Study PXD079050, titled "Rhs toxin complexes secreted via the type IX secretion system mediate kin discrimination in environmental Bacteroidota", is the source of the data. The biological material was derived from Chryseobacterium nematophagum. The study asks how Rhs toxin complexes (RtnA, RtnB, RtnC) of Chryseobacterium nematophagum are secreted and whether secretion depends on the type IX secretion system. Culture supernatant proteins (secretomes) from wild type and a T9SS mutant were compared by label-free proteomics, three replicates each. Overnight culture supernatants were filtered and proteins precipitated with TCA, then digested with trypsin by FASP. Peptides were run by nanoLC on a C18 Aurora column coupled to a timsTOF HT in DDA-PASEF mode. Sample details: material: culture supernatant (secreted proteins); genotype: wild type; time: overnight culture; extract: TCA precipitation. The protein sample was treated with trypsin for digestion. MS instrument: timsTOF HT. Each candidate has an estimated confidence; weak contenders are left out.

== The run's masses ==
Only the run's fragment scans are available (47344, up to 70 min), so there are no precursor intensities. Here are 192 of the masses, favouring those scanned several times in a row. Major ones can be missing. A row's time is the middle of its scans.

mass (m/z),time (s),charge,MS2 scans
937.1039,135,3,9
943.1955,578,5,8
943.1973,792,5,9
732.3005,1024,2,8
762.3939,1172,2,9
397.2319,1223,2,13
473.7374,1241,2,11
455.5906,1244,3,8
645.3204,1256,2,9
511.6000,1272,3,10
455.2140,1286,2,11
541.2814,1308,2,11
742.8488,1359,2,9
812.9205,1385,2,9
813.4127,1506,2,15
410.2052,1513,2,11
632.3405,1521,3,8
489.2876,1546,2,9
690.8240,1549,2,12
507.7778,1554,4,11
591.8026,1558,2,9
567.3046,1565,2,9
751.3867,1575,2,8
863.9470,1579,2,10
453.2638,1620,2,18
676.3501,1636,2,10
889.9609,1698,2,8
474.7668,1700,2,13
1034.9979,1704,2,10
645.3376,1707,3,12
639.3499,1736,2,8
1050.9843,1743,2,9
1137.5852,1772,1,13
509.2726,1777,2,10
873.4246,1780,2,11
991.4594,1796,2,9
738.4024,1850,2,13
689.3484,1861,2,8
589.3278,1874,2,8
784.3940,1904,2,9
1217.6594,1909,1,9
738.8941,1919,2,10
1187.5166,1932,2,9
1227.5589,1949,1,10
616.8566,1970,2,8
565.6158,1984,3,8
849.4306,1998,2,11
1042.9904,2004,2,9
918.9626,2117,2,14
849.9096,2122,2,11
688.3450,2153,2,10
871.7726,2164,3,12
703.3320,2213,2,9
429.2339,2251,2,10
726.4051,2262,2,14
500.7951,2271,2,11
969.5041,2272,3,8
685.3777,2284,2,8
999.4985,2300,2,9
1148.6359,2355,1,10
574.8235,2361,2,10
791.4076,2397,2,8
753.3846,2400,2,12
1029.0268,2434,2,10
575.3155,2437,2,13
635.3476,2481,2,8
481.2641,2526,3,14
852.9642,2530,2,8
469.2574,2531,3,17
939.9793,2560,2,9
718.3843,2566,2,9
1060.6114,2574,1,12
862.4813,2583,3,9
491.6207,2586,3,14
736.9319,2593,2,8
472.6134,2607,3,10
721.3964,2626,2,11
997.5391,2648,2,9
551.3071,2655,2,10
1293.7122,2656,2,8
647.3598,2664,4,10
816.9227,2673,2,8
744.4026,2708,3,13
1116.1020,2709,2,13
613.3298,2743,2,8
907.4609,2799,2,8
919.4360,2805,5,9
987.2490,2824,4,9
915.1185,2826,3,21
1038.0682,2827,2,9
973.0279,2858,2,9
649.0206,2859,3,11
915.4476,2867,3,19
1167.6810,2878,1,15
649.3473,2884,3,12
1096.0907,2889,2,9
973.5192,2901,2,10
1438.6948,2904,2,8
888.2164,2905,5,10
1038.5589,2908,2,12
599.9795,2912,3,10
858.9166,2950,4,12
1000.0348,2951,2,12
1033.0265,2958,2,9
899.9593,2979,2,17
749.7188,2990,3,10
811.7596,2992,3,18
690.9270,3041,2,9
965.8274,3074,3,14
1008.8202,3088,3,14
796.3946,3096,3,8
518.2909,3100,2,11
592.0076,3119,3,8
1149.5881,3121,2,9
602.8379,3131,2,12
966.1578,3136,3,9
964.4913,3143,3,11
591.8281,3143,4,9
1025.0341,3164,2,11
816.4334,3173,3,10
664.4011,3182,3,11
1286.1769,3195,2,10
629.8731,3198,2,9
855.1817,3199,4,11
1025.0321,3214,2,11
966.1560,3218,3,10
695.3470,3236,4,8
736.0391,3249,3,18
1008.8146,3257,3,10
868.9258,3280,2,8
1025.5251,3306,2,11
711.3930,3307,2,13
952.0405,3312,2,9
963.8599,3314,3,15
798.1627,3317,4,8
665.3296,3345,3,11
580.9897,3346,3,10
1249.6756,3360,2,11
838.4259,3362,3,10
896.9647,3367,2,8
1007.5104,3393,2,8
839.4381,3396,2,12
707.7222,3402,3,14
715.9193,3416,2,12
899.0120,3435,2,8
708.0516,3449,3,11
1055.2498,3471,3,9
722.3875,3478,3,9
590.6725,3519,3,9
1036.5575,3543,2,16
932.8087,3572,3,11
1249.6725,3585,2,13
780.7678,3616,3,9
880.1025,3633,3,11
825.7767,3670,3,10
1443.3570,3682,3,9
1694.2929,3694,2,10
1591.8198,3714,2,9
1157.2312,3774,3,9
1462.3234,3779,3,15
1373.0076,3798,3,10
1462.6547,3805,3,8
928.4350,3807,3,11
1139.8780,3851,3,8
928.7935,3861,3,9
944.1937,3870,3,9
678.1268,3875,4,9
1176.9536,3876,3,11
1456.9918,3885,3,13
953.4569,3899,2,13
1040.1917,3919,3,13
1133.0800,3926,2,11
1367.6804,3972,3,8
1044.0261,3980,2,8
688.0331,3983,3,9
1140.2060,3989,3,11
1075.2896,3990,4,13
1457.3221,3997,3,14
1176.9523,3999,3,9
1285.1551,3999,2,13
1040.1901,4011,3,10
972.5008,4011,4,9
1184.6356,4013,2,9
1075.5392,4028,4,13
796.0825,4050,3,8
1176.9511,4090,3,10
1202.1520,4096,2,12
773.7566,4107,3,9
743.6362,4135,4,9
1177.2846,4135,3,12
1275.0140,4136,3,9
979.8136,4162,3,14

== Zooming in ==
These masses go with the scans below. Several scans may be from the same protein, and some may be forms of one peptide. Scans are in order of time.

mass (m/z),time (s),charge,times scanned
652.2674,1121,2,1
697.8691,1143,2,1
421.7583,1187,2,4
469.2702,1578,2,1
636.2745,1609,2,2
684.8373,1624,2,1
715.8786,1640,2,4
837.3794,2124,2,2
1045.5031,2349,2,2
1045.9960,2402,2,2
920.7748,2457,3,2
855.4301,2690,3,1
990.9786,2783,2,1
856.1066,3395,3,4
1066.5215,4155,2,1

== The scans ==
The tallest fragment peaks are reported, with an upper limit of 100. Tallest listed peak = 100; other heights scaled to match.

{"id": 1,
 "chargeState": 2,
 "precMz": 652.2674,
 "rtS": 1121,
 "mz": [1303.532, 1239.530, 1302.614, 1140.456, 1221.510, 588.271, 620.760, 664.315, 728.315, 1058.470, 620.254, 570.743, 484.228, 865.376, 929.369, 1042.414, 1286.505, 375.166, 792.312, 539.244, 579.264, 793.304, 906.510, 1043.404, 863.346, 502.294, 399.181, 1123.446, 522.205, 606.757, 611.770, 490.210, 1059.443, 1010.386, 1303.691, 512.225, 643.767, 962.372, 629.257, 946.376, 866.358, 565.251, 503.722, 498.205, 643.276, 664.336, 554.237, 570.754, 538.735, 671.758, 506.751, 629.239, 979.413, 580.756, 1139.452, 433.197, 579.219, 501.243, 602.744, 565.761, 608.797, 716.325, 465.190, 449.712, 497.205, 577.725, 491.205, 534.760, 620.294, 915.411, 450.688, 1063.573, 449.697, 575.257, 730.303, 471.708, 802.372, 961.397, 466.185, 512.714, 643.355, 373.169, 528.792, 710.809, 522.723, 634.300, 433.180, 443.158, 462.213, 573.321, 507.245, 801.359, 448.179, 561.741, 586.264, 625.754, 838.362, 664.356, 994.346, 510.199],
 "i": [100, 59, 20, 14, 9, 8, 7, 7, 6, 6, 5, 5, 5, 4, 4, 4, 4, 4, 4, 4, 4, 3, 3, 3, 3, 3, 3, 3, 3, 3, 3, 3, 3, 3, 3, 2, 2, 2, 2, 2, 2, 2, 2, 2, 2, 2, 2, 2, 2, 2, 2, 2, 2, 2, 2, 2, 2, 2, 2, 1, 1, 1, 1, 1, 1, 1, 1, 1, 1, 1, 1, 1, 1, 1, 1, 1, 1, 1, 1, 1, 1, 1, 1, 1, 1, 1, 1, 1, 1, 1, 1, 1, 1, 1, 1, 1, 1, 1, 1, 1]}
Peak labels: 498.21 is y4 | 629.24 is y5 +M | 792.31 is y6 +Y | 929.37 is y7 +H | 465.19 is y7++ | 1043.40 is y8 +N | 522.21 is y8++ | 1140.46 is y9 +P | 570.74 is y9++ | 375.17 is b3 +YPN | 512.23 is b4 +H | 863.35 is b7 +YMG | 1010.39 is b8 +M(ox) | 579.22 is b9++ +M(ox) | 565.25 is y5-CH4SO | 728.32 is y6-CH4SO | 979.41 is y8-CH4SO | 490.21 is y8-CH4SO++ | 1123.45 is y9-NH3 | 538.74 is y9-CH4SO++ | 484.23 is a4 | 1303.53 is p
Possible peptides:
1) YPNHYMGM(ox)M(ox)K, 85%
2) something unlisted, 15%

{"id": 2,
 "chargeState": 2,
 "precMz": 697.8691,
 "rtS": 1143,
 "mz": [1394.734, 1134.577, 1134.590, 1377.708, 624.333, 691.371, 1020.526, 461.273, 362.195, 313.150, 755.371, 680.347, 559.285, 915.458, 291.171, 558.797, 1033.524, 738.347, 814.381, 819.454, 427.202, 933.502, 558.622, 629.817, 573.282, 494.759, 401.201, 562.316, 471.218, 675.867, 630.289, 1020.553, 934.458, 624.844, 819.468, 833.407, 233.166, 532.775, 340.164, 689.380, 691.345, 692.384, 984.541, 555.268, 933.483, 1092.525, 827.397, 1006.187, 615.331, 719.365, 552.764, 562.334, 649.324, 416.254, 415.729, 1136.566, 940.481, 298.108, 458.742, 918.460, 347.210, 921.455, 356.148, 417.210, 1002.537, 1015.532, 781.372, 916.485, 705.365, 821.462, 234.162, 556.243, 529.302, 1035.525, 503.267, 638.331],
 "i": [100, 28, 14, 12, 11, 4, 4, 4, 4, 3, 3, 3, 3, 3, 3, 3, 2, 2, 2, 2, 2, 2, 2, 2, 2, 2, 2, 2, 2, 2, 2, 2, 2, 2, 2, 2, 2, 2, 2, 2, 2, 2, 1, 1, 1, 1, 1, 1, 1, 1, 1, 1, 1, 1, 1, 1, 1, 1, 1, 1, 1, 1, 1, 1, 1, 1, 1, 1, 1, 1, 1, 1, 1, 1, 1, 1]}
Peak labels: 291.17 is y3 +SGK | 461.27 is y5 +VA | 562.32 is y6 +T | 691.37 is y7 +E | 819.45 is y8 +K | 933.50 is y9 +N | 1020.53 is y10 +S | 1134.58 is y11 +N | 624.33 is y12++ +I | 833.41 is b7 | 417.21 is b7++ | 934.46 is b8 +T | 1033.52 is b9 +V | 916.49 is y9-NH3 | 458.74 is y9-NH3++ | 1002.54 is y10-H2O | 558.80 is y11-H2O++ | 559.29 is y11-NH3++ | 615.33 is y12-H2O++ | 1015.53 is b9-H2O | 233.17 is a2 | 347.21 is a3 | 401.20 is internal-ETVA
Possible peptides:
1) FINSNKETVASGK, 99%

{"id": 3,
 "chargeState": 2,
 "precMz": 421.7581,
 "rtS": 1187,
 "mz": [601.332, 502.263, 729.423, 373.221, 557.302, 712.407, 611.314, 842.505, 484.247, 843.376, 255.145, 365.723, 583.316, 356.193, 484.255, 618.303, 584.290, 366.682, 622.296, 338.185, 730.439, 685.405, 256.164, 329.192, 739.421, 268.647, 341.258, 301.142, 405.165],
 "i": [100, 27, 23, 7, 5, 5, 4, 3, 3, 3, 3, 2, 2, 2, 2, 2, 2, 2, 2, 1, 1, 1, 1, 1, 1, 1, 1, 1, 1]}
Peak labels: 373.22 is y3 +TPR | 502.26 is y4 +E | 601.33 is y5 +V | 729.42 is y6 +K | 341.26 is b3 +LKV | 255.15 is y2-NH3 | 356.19 is y3-NH3 | 484.26 is y4-H2O | 583.32 is y5-H2O | 712.41 is y6-NH3
Possible peptides:
1) LKVETPR, 99%

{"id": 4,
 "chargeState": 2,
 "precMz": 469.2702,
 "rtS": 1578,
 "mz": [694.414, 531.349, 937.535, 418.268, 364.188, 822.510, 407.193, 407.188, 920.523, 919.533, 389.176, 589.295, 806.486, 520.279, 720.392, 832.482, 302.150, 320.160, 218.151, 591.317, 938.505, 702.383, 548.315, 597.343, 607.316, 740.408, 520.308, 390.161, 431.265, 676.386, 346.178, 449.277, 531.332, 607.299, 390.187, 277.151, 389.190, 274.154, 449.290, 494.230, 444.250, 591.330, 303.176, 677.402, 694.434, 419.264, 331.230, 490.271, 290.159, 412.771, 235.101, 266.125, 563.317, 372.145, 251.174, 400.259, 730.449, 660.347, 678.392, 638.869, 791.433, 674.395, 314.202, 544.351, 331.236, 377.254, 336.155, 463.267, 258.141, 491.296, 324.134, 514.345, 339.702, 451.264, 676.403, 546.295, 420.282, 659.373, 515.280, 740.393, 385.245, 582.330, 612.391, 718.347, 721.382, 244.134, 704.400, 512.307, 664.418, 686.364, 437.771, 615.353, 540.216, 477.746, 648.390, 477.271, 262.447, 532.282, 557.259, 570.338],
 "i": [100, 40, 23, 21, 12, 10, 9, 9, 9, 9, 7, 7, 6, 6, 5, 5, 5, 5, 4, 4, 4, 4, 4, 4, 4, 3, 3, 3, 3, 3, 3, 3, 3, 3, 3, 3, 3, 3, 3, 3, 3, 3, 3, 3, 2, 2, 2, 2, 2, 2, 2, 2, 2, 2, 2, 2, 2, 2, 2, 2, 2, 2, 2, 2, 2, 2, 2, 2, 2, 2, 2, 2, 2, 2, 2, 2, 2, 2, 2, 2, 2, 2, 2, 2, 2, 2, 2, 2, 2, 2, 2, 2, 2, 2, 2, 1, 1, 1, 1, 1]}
Peak labels: 218.15 is y2 +AK | 331.24 is y3 +L | 418.27 is y4 +S | 531.35 is y5 +L | 694.41 is y6 +Y | 822.51 is y7 +K | 407.19 is b3 +DKY | 520.28 is b4 +L | 607.32 is b5 +S | 720.39 is b6 +L | 791.43 is b7 +A | 400.26 is y4-H2O | 676.40 is y6-H2O | 390.16 is b3-NH3 | 589.30 is b5-H2O | 702.38 is b6-H2O | 937.54 is p | 346.18 is internal-YLS-H2O | 364.19 is internal-YLS | 385.25 is internal-LSLA | 477.27 is internal-YLSL
Possible peptides:
1) DKYLSLAK, 99%

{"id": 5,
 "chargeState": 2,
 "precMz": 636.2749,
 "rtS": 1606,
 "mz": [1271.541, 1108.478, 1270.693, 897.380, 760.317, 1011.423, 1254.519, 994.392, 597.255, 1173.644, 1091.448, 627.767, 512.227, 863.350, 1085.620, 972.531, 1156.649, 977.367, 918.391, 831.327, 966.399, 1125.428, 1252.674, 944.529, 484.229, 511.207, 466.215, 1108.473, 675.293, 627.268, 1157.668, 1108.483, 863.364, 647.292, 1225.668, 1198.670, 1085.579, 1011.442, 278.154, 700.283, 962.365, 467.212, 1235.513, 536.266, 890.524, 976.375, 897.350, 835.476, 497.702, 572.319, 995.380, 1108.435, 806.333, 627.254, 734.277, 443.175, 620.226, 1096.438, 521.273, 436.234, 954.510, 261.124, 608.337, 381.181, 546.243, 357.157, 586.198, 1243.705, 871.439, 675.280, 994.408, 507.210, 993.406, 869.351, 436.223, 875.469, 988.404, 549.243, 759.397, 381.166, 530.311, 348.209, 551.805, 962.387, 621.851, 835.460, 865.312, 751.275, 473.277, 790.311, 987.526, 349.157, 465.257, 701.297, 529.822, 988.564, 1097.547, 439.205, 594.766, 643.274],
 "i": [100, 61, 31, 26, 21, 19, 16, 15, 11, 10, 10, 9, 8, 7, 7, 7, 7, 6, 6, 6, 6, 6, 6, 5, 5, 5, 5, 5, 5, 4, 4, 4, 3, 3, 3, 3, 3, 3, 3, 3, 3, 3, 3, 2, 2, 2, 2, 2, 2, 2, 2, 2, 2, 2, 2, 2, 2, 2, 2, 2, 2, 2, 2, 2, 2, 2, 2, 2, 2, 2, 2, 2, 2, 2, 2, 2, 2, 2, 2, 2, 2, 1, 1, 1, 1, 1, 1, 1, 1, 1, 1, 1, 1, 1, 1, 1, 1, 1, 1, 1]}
Compared with scan 1, the neutral mass is about 31.98 Da lighter. Recurring here: scan 1's b4 and b7. Shifted by that mass: that scan's y4 to 466.22, y5 to 597.26, y6 to 760.32, y7 to 897.38, y8 to 1011.42.
Peak labels: 278.15 is y2 +MK | 466.22 is y4 +GM | 597.26 is y5 +M | 760.32 is y6 +Y | 897.38 is y7 +H | 1011.42 is y8 +N | 1108.47 is y9 +P | 261.12 is b2 +YP | 512.23 is b4 +NH | 675.29 is b5 +Y | 806.33 is b6 +M | 863.35 is b7 +G | 994.39 is b8 +M | 497.70 is b8++ | 1125.43 is b9 +M | 1091.45 is y9-NH3 | 357.16 is b3-H2O | 976.38 is b8-H2O | 977.37 is b8-NH3 | 484.23 is a4 | 647.29 is a5 | 966.40 is a8 | 627.27 is p-H2O++ | 627.77 is p-NH3++ | 1271.54 is p
Possible peptides:
1) YPNHYMGMMK, 99%

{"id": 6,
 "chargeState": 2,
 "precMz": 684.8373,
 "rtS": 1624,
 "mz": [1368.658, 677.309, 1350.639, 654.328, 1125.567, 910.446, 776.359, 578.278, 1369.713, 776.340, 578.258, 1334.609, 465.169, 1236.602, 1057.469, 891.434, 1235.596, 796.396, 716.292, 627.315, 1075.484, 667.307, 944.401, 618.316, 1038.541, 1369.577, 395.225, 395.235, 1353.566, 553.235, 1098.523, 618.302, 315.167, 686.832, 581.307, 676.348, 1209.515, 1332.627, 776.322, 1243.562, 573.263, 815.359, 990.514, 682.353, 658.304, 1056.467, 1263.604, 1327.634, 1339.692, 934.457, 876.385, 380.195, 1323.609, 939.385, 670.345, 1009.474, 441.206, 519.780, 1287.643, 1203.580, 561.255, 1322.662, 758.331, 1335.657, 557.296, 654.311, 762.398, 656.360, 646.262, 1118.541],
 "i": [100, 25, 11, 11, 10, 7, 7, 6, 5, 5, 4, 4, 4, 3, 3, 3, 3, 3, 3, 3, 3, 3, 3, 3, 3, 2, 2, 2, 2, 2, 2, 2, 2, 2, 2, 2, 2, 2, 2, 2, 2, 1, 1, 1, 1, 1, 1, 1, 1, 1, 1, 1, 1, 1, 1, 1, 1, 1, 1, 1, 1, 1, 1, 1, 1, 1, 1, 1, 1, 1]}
Peak labels: 395.23 is y3 +TFK | 581.31 is y4 +W | 682.35 is y5 +T | 796.40 is y6 +N | 910.45 is y7 +N | 1038.54 is y8 +K | 519.78 is y8++ | 1125.57 is y9 +S | 627.32 is y10++ +Q | 573.26 is b5 | 1075.48 is b9 | 1235.60 is y10-H2O | 1236.60 is y10-NH3 | 618.32 is y10-H2O++ | 441.21 is b4-H2O | 1057.47 is b9-H2O | 1368.66 is p
Possible peptides:
1) DQSKNNTWTFK, 99%
Probable co-eluting peptide: EHLVEATNTEVK/2 at m/z 685.35, with 380.20 is b3 | 762.40 is y7 | 891.43 is y8 | 990.51 is y9

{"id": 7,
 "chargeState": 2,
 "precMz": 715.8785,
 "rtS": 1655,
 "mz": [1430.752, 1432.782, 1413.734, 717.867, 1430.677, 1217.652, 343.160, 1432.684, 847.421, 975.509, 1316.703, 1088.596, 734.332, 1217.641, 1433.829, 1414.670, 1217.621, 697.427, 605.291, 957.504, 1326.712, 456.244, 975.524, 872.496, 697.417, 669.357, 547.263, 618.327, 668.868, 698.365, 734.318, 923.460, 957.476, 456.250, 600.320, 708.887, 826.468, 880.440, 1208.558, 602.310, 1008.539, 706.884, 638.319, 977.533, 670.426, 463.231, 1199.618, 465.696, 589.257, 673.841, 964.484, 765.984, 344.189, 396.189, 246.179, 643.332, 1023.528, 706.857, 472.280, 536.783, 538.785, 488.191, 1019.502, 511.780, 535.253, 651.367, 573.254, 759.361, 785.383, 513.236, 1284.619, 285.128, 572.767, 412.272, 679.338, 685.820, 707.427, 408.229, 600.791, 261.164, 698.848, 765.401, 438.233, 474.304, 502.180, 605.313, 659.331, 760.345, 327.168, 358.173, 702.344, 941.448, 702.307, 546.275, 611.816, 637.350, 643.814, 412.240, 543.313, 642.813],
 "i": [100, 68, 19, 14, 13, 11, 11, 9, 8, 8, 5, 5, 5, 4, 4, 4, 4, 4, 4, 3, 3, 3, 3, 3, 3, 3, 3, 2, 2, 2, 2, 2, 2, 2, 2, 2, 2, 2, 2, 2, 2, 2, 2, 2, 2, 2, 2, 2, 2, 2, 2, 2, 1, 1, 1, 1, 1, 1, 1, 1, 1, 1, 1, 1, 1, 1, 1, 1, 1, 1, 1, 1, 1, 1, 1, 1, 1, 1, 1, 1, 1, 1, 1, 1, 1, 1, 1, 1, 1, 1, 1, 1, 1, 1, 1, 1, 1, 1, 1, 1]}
Peak labels: 605.29 is y5 | 734.33 is y6 +E | 847.42 is y7 +L | 975.51 is y8 +K | 1088.60 is y9 +I | 1217.64 is y10 +E | 1316.70 is y11 +V | 343.16 is b3 +NVE | 456.24 is b4 +I | 697.43 is b6 +KL | 826.47 is b7 +E | 358.17 is y3-H2O | 957.50 is y8-H2O | 1199.62 is y10-H2O | 600.32 is y10-H2O++ | 438.23 is b4-H2O | 706.88 is p-H2O++ | 1430.75 is p
Possible peptides:
1) NVEIKLETQDNK, 99%

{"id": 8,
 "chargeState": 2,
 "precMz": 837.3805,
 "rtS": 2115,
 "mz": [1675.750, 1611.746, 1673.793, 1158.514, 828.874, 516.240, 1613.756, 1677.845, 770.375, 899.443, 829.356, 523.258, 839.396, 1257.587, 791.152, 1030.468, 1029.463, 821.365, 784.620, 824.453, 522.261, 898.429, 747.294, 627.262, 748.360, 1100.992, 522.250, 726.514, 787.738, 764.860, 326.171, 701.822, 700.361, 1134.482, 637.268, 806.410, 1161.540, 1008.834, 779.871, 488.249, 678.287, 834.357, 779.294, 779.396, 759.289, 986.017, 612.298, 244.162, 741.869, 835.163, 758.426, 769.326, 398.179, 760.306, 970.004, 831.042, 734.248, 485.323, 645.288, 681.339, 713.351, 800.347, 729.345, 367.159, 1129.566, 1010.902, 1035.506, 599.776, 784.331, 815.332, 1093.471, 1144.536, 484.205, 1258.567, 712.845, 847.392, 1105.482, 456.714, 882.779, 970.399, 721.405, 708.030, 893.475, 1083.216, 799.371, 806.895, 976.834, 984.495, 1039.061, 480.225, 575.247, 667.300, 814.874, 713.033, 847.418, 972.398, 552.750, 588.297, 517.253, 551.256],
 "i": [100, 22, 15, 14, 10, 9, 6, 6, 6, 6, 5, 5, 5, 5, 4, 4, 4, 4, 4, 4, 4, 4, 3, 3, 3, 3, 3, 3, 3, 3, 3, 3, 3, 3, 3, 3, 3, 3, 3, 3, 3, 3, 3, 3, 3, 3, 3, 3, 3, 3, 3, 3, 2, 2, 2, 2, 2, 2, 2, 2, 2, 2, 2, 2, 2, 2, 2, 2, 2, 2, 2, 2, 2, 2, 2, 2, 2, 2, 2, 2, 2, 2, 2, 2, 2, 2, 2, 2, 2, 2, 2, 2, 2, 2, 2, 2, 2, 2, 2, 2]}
Peak labels: 522.26 is y4 | 770.38 is y6 +TF | 898.43 is y8 +GA | 1029.46 is y9 +M | 1158.51 is y10 +E | 1257.59 is y11 +V | 516.24 is b5 | 645.29 is b6 +E | 627.26 is b6-H2O | 759.29 is b7-NH3 | 815.33 is b8-H2O | 1134.48 is b11-H2O | 488.25 is a5 | 828.87 is p-NH3++ | 1030.47 is y9 13C
Possible peptides:
1) SNTNVEMGATFPDYK, 90%

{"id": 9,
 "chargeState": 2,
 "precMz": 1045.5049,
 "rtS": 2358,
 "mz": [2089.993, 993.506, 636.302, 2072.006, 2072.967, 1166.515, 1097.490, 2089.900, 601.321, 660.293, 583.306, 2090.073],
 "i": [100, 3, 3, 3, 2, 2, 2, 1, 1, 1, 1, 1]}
Peak labels: 636.30 is y4 | 993.51 is y7 +PFI | 660.29 is b6 | 1097.49 is b10 | 2089.99 is p
Possible peptides:
1) STNEIDQTAHPFIYYYK, 60%
2) something unlisted, 40%

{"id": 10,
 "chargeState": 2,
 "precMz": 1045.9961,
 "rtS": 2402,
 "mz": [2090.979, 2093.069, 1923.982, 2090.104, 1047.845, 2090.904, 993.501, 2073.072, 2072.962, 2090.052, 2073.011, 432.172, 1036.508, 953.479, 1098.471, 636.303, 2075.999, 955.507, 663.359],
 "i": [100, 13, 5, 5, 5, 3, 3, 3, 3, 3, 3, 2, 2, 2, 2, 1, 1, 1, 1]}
Peak labels: 636.30 is y4 | 993.50 is y7 +PFI | 432.17 is b4 | 1098.47 is b10 | 2090.98 is p
Possible peptides:
1) STNEIDQ(deam)TAHPFIYYYK, 45%
2) STNEIDQTAHPFIYYYK as its M+1 isotope, 10%
3) something unlisted, 45%
Either deamidation, or the instrument picked a heavier isotope.

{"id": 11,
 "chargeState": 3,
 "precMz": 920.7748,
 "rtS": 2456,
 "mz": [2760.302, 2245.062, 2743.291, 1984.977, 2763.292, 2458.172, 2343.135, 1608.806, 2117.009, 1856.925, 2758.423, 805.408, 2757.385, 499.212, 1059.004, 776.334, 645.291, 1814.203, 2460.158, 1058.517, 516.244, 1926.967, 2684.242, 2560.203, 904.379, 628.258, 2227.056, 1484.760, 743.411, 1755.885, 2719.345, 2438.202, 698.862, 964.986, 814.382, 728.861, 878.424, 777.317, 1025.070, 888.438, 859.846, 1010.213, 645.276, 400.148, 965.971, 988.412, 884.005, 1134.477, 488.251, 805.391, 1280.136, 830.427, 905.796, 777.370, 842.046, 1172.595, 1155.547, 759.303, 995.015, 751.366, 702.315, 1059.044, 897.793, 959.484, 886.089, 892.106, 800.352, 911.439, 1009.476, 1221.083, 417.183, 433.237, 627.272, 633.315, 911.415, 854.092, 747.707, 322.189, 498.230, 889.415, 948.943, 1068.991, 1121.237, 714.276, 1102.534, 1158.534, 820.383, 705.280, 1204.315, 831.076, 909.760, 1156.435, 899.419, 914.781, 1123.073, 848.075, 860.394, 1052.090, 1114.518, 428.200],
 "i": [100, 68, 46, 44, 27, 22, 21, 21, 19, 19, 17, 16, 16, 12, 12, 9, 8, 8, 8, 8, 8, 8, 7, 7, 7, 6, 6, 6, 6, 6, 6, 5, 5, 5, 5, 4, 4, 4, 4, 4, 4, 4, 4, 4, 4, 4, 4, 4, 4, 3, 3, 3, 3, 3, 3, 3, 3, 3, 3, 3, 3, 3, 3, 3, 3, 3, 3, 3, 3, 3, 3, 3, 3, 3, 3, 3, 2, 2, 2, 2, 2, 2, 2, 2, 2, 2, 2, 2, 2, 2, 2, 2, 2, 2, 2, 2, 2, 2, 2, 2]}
Relative to scan 8, this peptide measures about 1086.56 Da heavier. The peaks in common include scan 8's b5 and b6. Shifted by that mass: that scan's y4 to 1608.81 (y14 here), y6 to 1856.93 (y16 here), y8 to 1984.98 (y18 here), y10 to 2245.06 (y20 here).
Peak labels: 433.24 is y4 | 743.41 is y7 +PVN | 830.43 is y8 +S | 698.86 is y12++ | 1608.81 is y14 +PD | 1755.89 is y15 +F | 878.42 is y15++ | 1856.93 is y16 +T | 1984.98 is y18 +GA | 1058.52 is y19++ +M | 2245.06 is y20 +E | 2458.17 is y22 +NV | 1280.14 is y23++ +T | 516.24 is b5 | 645.29 is b6 +E | 776.33 is b7 +M | 904.38 is b9 +GA | 2227.06 is y20-H2O | 1114.52 is y20-NH3++ | 1221.08 is y22-NH3++ | 400.15 is b4-NH3 | 498.23 is b5-H2O | 499.21 is b5-NH3 | 627.27 is b6-H2O | 628.26 is b6-NH3 | 759.30 is b7-NH3 | 988.41 is b10-NH3 | 1134.48 is b11-H2O | 1155.55 is b21-H2O++ | 488.25 is a5 | 914.78 is p-H2O+++ | 2760.30 is p | 417.18 is internal-VEMG
Possible peptides:
1) SNTNVEMGATFPDYKFQSPVNTNAK, 98%

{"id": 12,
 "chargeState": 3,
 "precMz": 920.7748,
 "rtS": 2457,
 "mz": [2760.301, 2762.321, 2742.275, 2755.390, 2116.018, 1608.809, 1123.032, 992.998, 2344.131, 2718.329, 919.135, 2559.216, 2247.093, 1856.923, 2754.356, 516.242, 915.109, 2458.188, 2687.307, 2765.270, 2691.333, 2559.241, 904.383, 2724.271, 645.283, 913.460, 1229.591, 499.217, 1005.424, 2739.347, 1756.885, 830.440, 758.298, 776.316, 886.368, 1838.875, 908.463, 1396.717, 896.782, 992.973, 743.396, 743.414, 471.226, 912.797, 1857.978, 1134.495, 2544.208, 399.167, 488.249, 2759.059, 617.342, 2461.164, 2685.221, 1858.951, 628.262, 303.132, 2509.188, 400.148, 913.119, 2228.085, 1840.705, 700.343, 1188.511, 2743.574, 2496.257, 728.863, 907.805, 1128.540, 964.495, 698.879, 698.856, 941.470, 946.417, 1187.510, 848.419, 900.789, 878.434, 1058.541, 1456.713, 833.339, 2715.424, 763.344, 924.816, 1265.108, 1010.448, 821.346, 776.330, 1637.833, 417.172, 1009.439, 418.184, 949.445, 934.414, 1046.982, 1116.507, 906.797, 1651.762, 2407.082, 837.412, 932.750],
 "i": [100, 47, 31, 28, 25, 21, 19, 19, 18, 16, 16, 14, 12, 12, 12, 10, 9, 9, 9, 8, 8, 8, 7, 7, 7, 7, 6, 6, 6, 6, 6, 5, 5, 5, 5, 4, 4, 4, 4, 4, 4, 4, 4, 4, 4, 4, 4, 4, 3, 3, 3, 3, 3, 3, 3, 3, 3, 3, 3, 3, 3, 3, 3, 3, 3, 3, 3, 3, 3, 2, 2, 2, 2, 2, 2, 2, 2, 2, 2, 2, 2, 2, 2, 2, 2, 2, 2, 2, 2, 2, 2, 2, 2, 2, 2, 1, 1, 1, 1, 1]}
Same precursor as scan 11 and at about the same time. The peaks in common include scan 11's b9, y7, y8, y12++, y14, y15++, y16 and y22.
Peak labels: 743.40 is y7 | 830.44 is y8 +S | 617.34 is y11++ +KFQ | 1396.72 is y12 +Y | 698.86 is y12++ | 1608.81 is y14 +PD | 878.43 is y15++ +F | 1856.92 is y16 +T | 964.50 is y17++ +A | 993.00 is y18++ +G | 2116.02 is y19 +M | 1123.03 is y20++ +E | 2344.13 is y21 +V | 2458.19 is y22 +N | 1229.59 is y22++ | 2559.22 is y23 +T | 303.13 is b3 +SNT | 417.17 is b4 +N | 516.24 is b5 +V | 645.28 is b6 +E | 776.33 is b7 +M | 833.34 is b8 +G | 904.38 is b9 +A | 1005.42 is b10 +T | 1009.44 is b18++ | 941.47 is y9-NH3 | 1838.88 is y16-H2O | 399.17 is b4-H2O | 400.15 is b4-NH3 | 499.22 is b5-NH3 | 628.26 is b6-NH3 | 886.37 is b9-H2O | 1134.50 is b11-H2O | 488.25 is a5 | 915.11 is p-NH3+++ | 2760.30 is p
Possible peptides:
1) SNTNVEMGATFPDYKFQSPVNTNAK, 99%

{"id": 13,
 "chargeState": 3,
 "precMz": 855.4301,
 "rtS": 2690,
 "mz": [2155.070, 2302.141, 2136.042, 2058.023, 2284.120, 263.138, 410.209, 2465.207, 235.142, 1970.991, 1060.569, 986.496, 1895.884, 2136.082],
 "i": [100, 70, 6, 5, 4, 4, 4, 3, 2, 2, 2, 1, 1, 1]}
Peak labels: 1060.57 is y9 | 1970.99 is y17 | 2058.02 is y18 +S | 2155.07 is y19 +P | 2302.14 is y20 +F | 2465.21 is y21 +Y | 263.14 is b2 +VY | 410.21 is b3 +F | 2284.12 is y20-H2O | 235.14 is a2
Possible peptides:
1) VYFPSSNNSFTFISENKNVEIK, 90%

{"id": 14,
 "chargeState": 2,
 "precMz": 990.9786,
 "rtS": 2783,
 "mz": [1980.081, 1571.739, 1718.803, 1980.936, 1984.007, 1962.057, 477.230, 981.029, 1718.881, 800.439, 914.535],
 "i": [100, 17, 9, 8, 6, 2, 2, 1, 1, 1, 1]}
Peak labels: 477.23 is y4 | 1571.74 is y14 | 1718.80 is y15 +F | 1980.94 is p
Possible peptides:
1) VYFPSSNNSFTFISENK, 60%
2) something unlisted, 40%

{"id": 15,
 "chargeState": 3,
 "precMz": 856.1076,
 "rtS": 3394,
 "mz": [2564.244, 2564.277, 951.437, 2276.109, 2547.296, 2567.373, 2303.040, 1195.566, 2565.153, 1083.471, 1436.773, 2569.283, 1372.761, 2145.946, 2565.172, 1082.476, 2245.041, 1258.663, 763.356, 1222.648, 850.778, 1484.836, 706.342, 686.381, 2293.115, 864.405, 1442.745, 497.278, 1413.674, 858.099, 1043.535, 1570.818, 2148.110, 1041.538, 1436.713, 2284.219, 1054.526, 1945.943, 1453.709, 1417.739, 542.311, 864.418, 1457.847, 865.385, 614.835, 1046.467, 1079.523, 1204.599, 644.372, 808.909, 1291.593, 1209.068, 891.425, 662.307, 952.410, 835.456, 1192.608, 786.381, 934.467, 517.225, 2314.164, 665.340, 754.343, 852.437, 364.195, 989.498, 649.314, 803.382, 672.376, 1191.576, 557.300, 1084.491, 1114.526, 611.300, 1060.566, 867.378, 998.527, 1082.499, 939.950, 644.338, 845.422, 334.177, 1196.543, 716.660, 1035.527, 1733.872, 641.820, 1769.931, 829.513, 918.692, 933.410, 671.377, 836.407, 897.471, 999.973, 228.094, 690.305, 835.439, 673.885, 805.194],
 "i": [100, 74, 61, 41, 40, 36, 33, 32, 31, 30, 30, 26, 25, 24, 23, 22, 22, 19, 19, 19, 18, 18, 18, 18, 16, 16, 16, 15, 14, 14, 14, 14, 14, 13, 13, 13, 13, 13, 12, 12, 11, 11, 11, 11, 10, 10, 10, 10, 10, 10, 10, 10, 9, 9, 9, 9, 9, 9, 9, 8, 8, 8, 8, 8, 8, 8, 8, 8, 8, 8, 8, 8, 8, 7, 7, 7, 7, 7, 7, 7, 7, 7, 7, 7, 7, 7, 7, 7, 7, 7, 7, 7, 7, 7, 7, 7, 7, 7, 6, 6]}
Peak labels: 662.31 is y6 | 763.36 is y7 +T | 864.41 is y8 +T | 951.44 is y9 +S | 1082.48 is y10 +M | 1195.57 is y11 +L | 829.51 is b7 | 1258.66 is b11 | 686.38 is b12++ +I | 1484.84 is b13 +L | 2148.11 is b19 | 517.23 is y5-NH3 | 803.38 is y15-NH3++
Possible peptides:
1) IKDVIFLDEANILMSTTQDGSQK, 90%

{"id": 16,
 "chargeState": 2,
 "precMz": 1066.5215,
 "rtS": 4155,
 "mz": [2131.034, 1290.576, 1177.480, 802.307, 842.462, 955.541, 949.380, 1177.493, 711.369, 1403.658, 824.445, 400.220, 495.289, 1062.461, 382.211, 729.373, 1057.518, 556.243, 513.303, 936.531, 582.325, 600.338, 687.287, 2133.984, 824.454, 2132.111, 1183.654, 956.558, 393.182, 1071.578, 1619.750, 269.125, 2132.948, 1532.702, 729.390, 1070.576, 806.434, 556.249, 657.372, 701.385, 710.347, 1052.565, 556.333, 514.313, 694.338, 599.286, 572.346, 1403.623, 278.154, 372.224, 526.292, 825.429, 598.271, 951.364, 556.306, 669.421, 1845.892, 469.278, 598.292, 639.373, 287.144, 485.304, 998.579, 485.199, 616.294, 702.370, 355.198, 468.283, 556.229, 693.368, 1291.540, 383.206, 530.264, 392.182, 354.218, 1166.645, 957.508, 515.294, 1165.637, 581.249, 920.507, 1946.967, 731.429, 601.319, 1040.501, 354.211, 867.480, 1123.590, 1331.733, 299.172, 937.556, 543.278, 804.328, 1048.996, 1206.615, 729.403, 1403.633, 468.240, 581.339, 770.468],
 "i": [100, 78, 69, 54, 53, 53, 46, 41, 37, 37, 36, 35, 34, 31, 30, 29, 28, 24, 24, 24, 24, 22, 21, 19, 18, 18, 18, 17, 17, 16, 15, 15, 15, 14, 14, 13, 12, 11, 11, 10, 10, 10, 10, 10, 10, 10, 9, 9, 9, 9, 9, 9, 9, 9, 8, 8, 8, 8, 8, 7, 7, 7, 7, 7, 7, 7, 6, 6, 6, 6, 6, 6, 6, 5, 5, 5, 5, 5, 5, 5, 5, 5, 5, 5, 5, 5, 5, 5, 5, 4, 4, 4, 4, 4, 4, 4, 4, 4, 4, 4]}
Peak labels: 278.15 is y2 +MK | 393.18 is y3 +D | 556.24 is y4 +Y | 687.29 is y5 +M | 802.31 is y6 +D | 949.38 is y7 +F | 1062.46 is y8 +I | 1177.49 is y9 +D | 1290.58 is y10 +I | 1403.66 is y11 +L | 1532.70 is y12 +E | 1619.75 is y13 +S | 1845.89 is y15 +IL | 1946.97 is y16 +T | 400.22 is b4 | 513.30 is b5 +L | 600.34 is b6 +S | 729.37 is b7 +E | 842.46 is b8 +L | 955.54 is b9 +I | 1070.58 is b10 +D | 1183.65 is b11 +I | 269.13 is b3-H2O | 382.21 is b4-H2O | 495.29 is b5-H2O | 582.33 is b6-H2O | 711.37 is b7-H2O | 824.45 is b8-H2O | 825.43 is b8-NH3 | 1052.57 is b10-H2O | 1165.64 is b11-H2O | 1166.65 is b11-NH3 | 372.22 is a4 | 701.39 is a7 | 1057.52 is p-H2O++ | 1071.58 is b10 13C
Possible peptides:
1) GQTILSELIDIFDMYDMK, 99%

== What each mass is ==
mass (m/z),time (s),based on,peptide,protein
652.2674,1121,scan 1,YPNHYMGM(ox)M(ox)K,TlpA family protein disulfide reductase (A0A3M7LEG8)
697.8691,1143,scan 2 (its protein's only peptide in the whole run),FINSNKETVASGK,MaoC-like domain-containing protein (A0A3M7LEQ7) (rests on one peptide)
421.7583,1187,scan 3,LKVETPR,TlpA family protein disulfide reductase (A0A3M7LEG8)
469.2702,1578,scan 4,DKYLSLAK,TlpA family protein disulfide reductase (A0A3M7LEG8)
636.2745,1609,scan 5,YPNHYMGMMK,TlpA family protein disulfide reductase (A0A3M7LEG8)
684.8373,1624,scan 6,DQSKNNTWTFK,TlpA family protein disulfide reductase (A0A3M7LEG8)
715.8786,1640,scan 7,NVEIKLETQDNK,TlpA family protein disulfide reductase (A0A3M7LEG8)
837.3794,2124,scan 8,SNTNVEMGATFPDYK,TlpA family protein disulfide reductase (A0A3M7LEG8)
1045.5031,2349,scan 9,STNEIDQTAHPFIYYYK (uncertain),"TlpA family protein disulfide reductase (A0A3M7LEG8), if the peptide is right"
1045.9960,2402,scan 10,STNEIDQ(deam)TAHPFIYYYK (only a guess),"TlpA family protein disulfide reductase (A0A3M7LEG8), if the peptide is right"
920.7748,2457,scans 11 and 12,SNTNVEMGATFPDYKFQSPVNTNAK,TlpA family protein disulfide reductase (A0A3M7LEG8)
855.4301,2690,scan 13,VYFPSSNNSFTFISENKNVEIK,TlpA family protein disulfide reductase (A0A3M7LEG8)
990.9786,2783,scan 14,VYFPSSNNSFTFISENK (uncertain),"TlpA family protein disulfide reductase (A0A3M7LEG8), if the peptide is right"
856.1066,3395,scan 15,IKDVIFLDEANILMSTTQDGSQK,TlpA family protein disulfide reductase (A0A3M7LEG8)
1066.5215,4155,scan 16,GQTILSELIDIFDMYDMK,TlpA family protein disulfide reductase (A0A3M7LEG8)

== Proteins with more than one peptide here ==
- Scans 1, 3, 4, 5, 6, 7, 8, 11, 12, 13, 15 and 16: 10 peptides of TlpA family protein disulfide reductase (D1632_04710, A0A3M7LEG8). These scans cover residues 51-123, 238-262, 266-273 and 289-313 of its 428 residues. Scans 9, 10 and 14 may belong here too.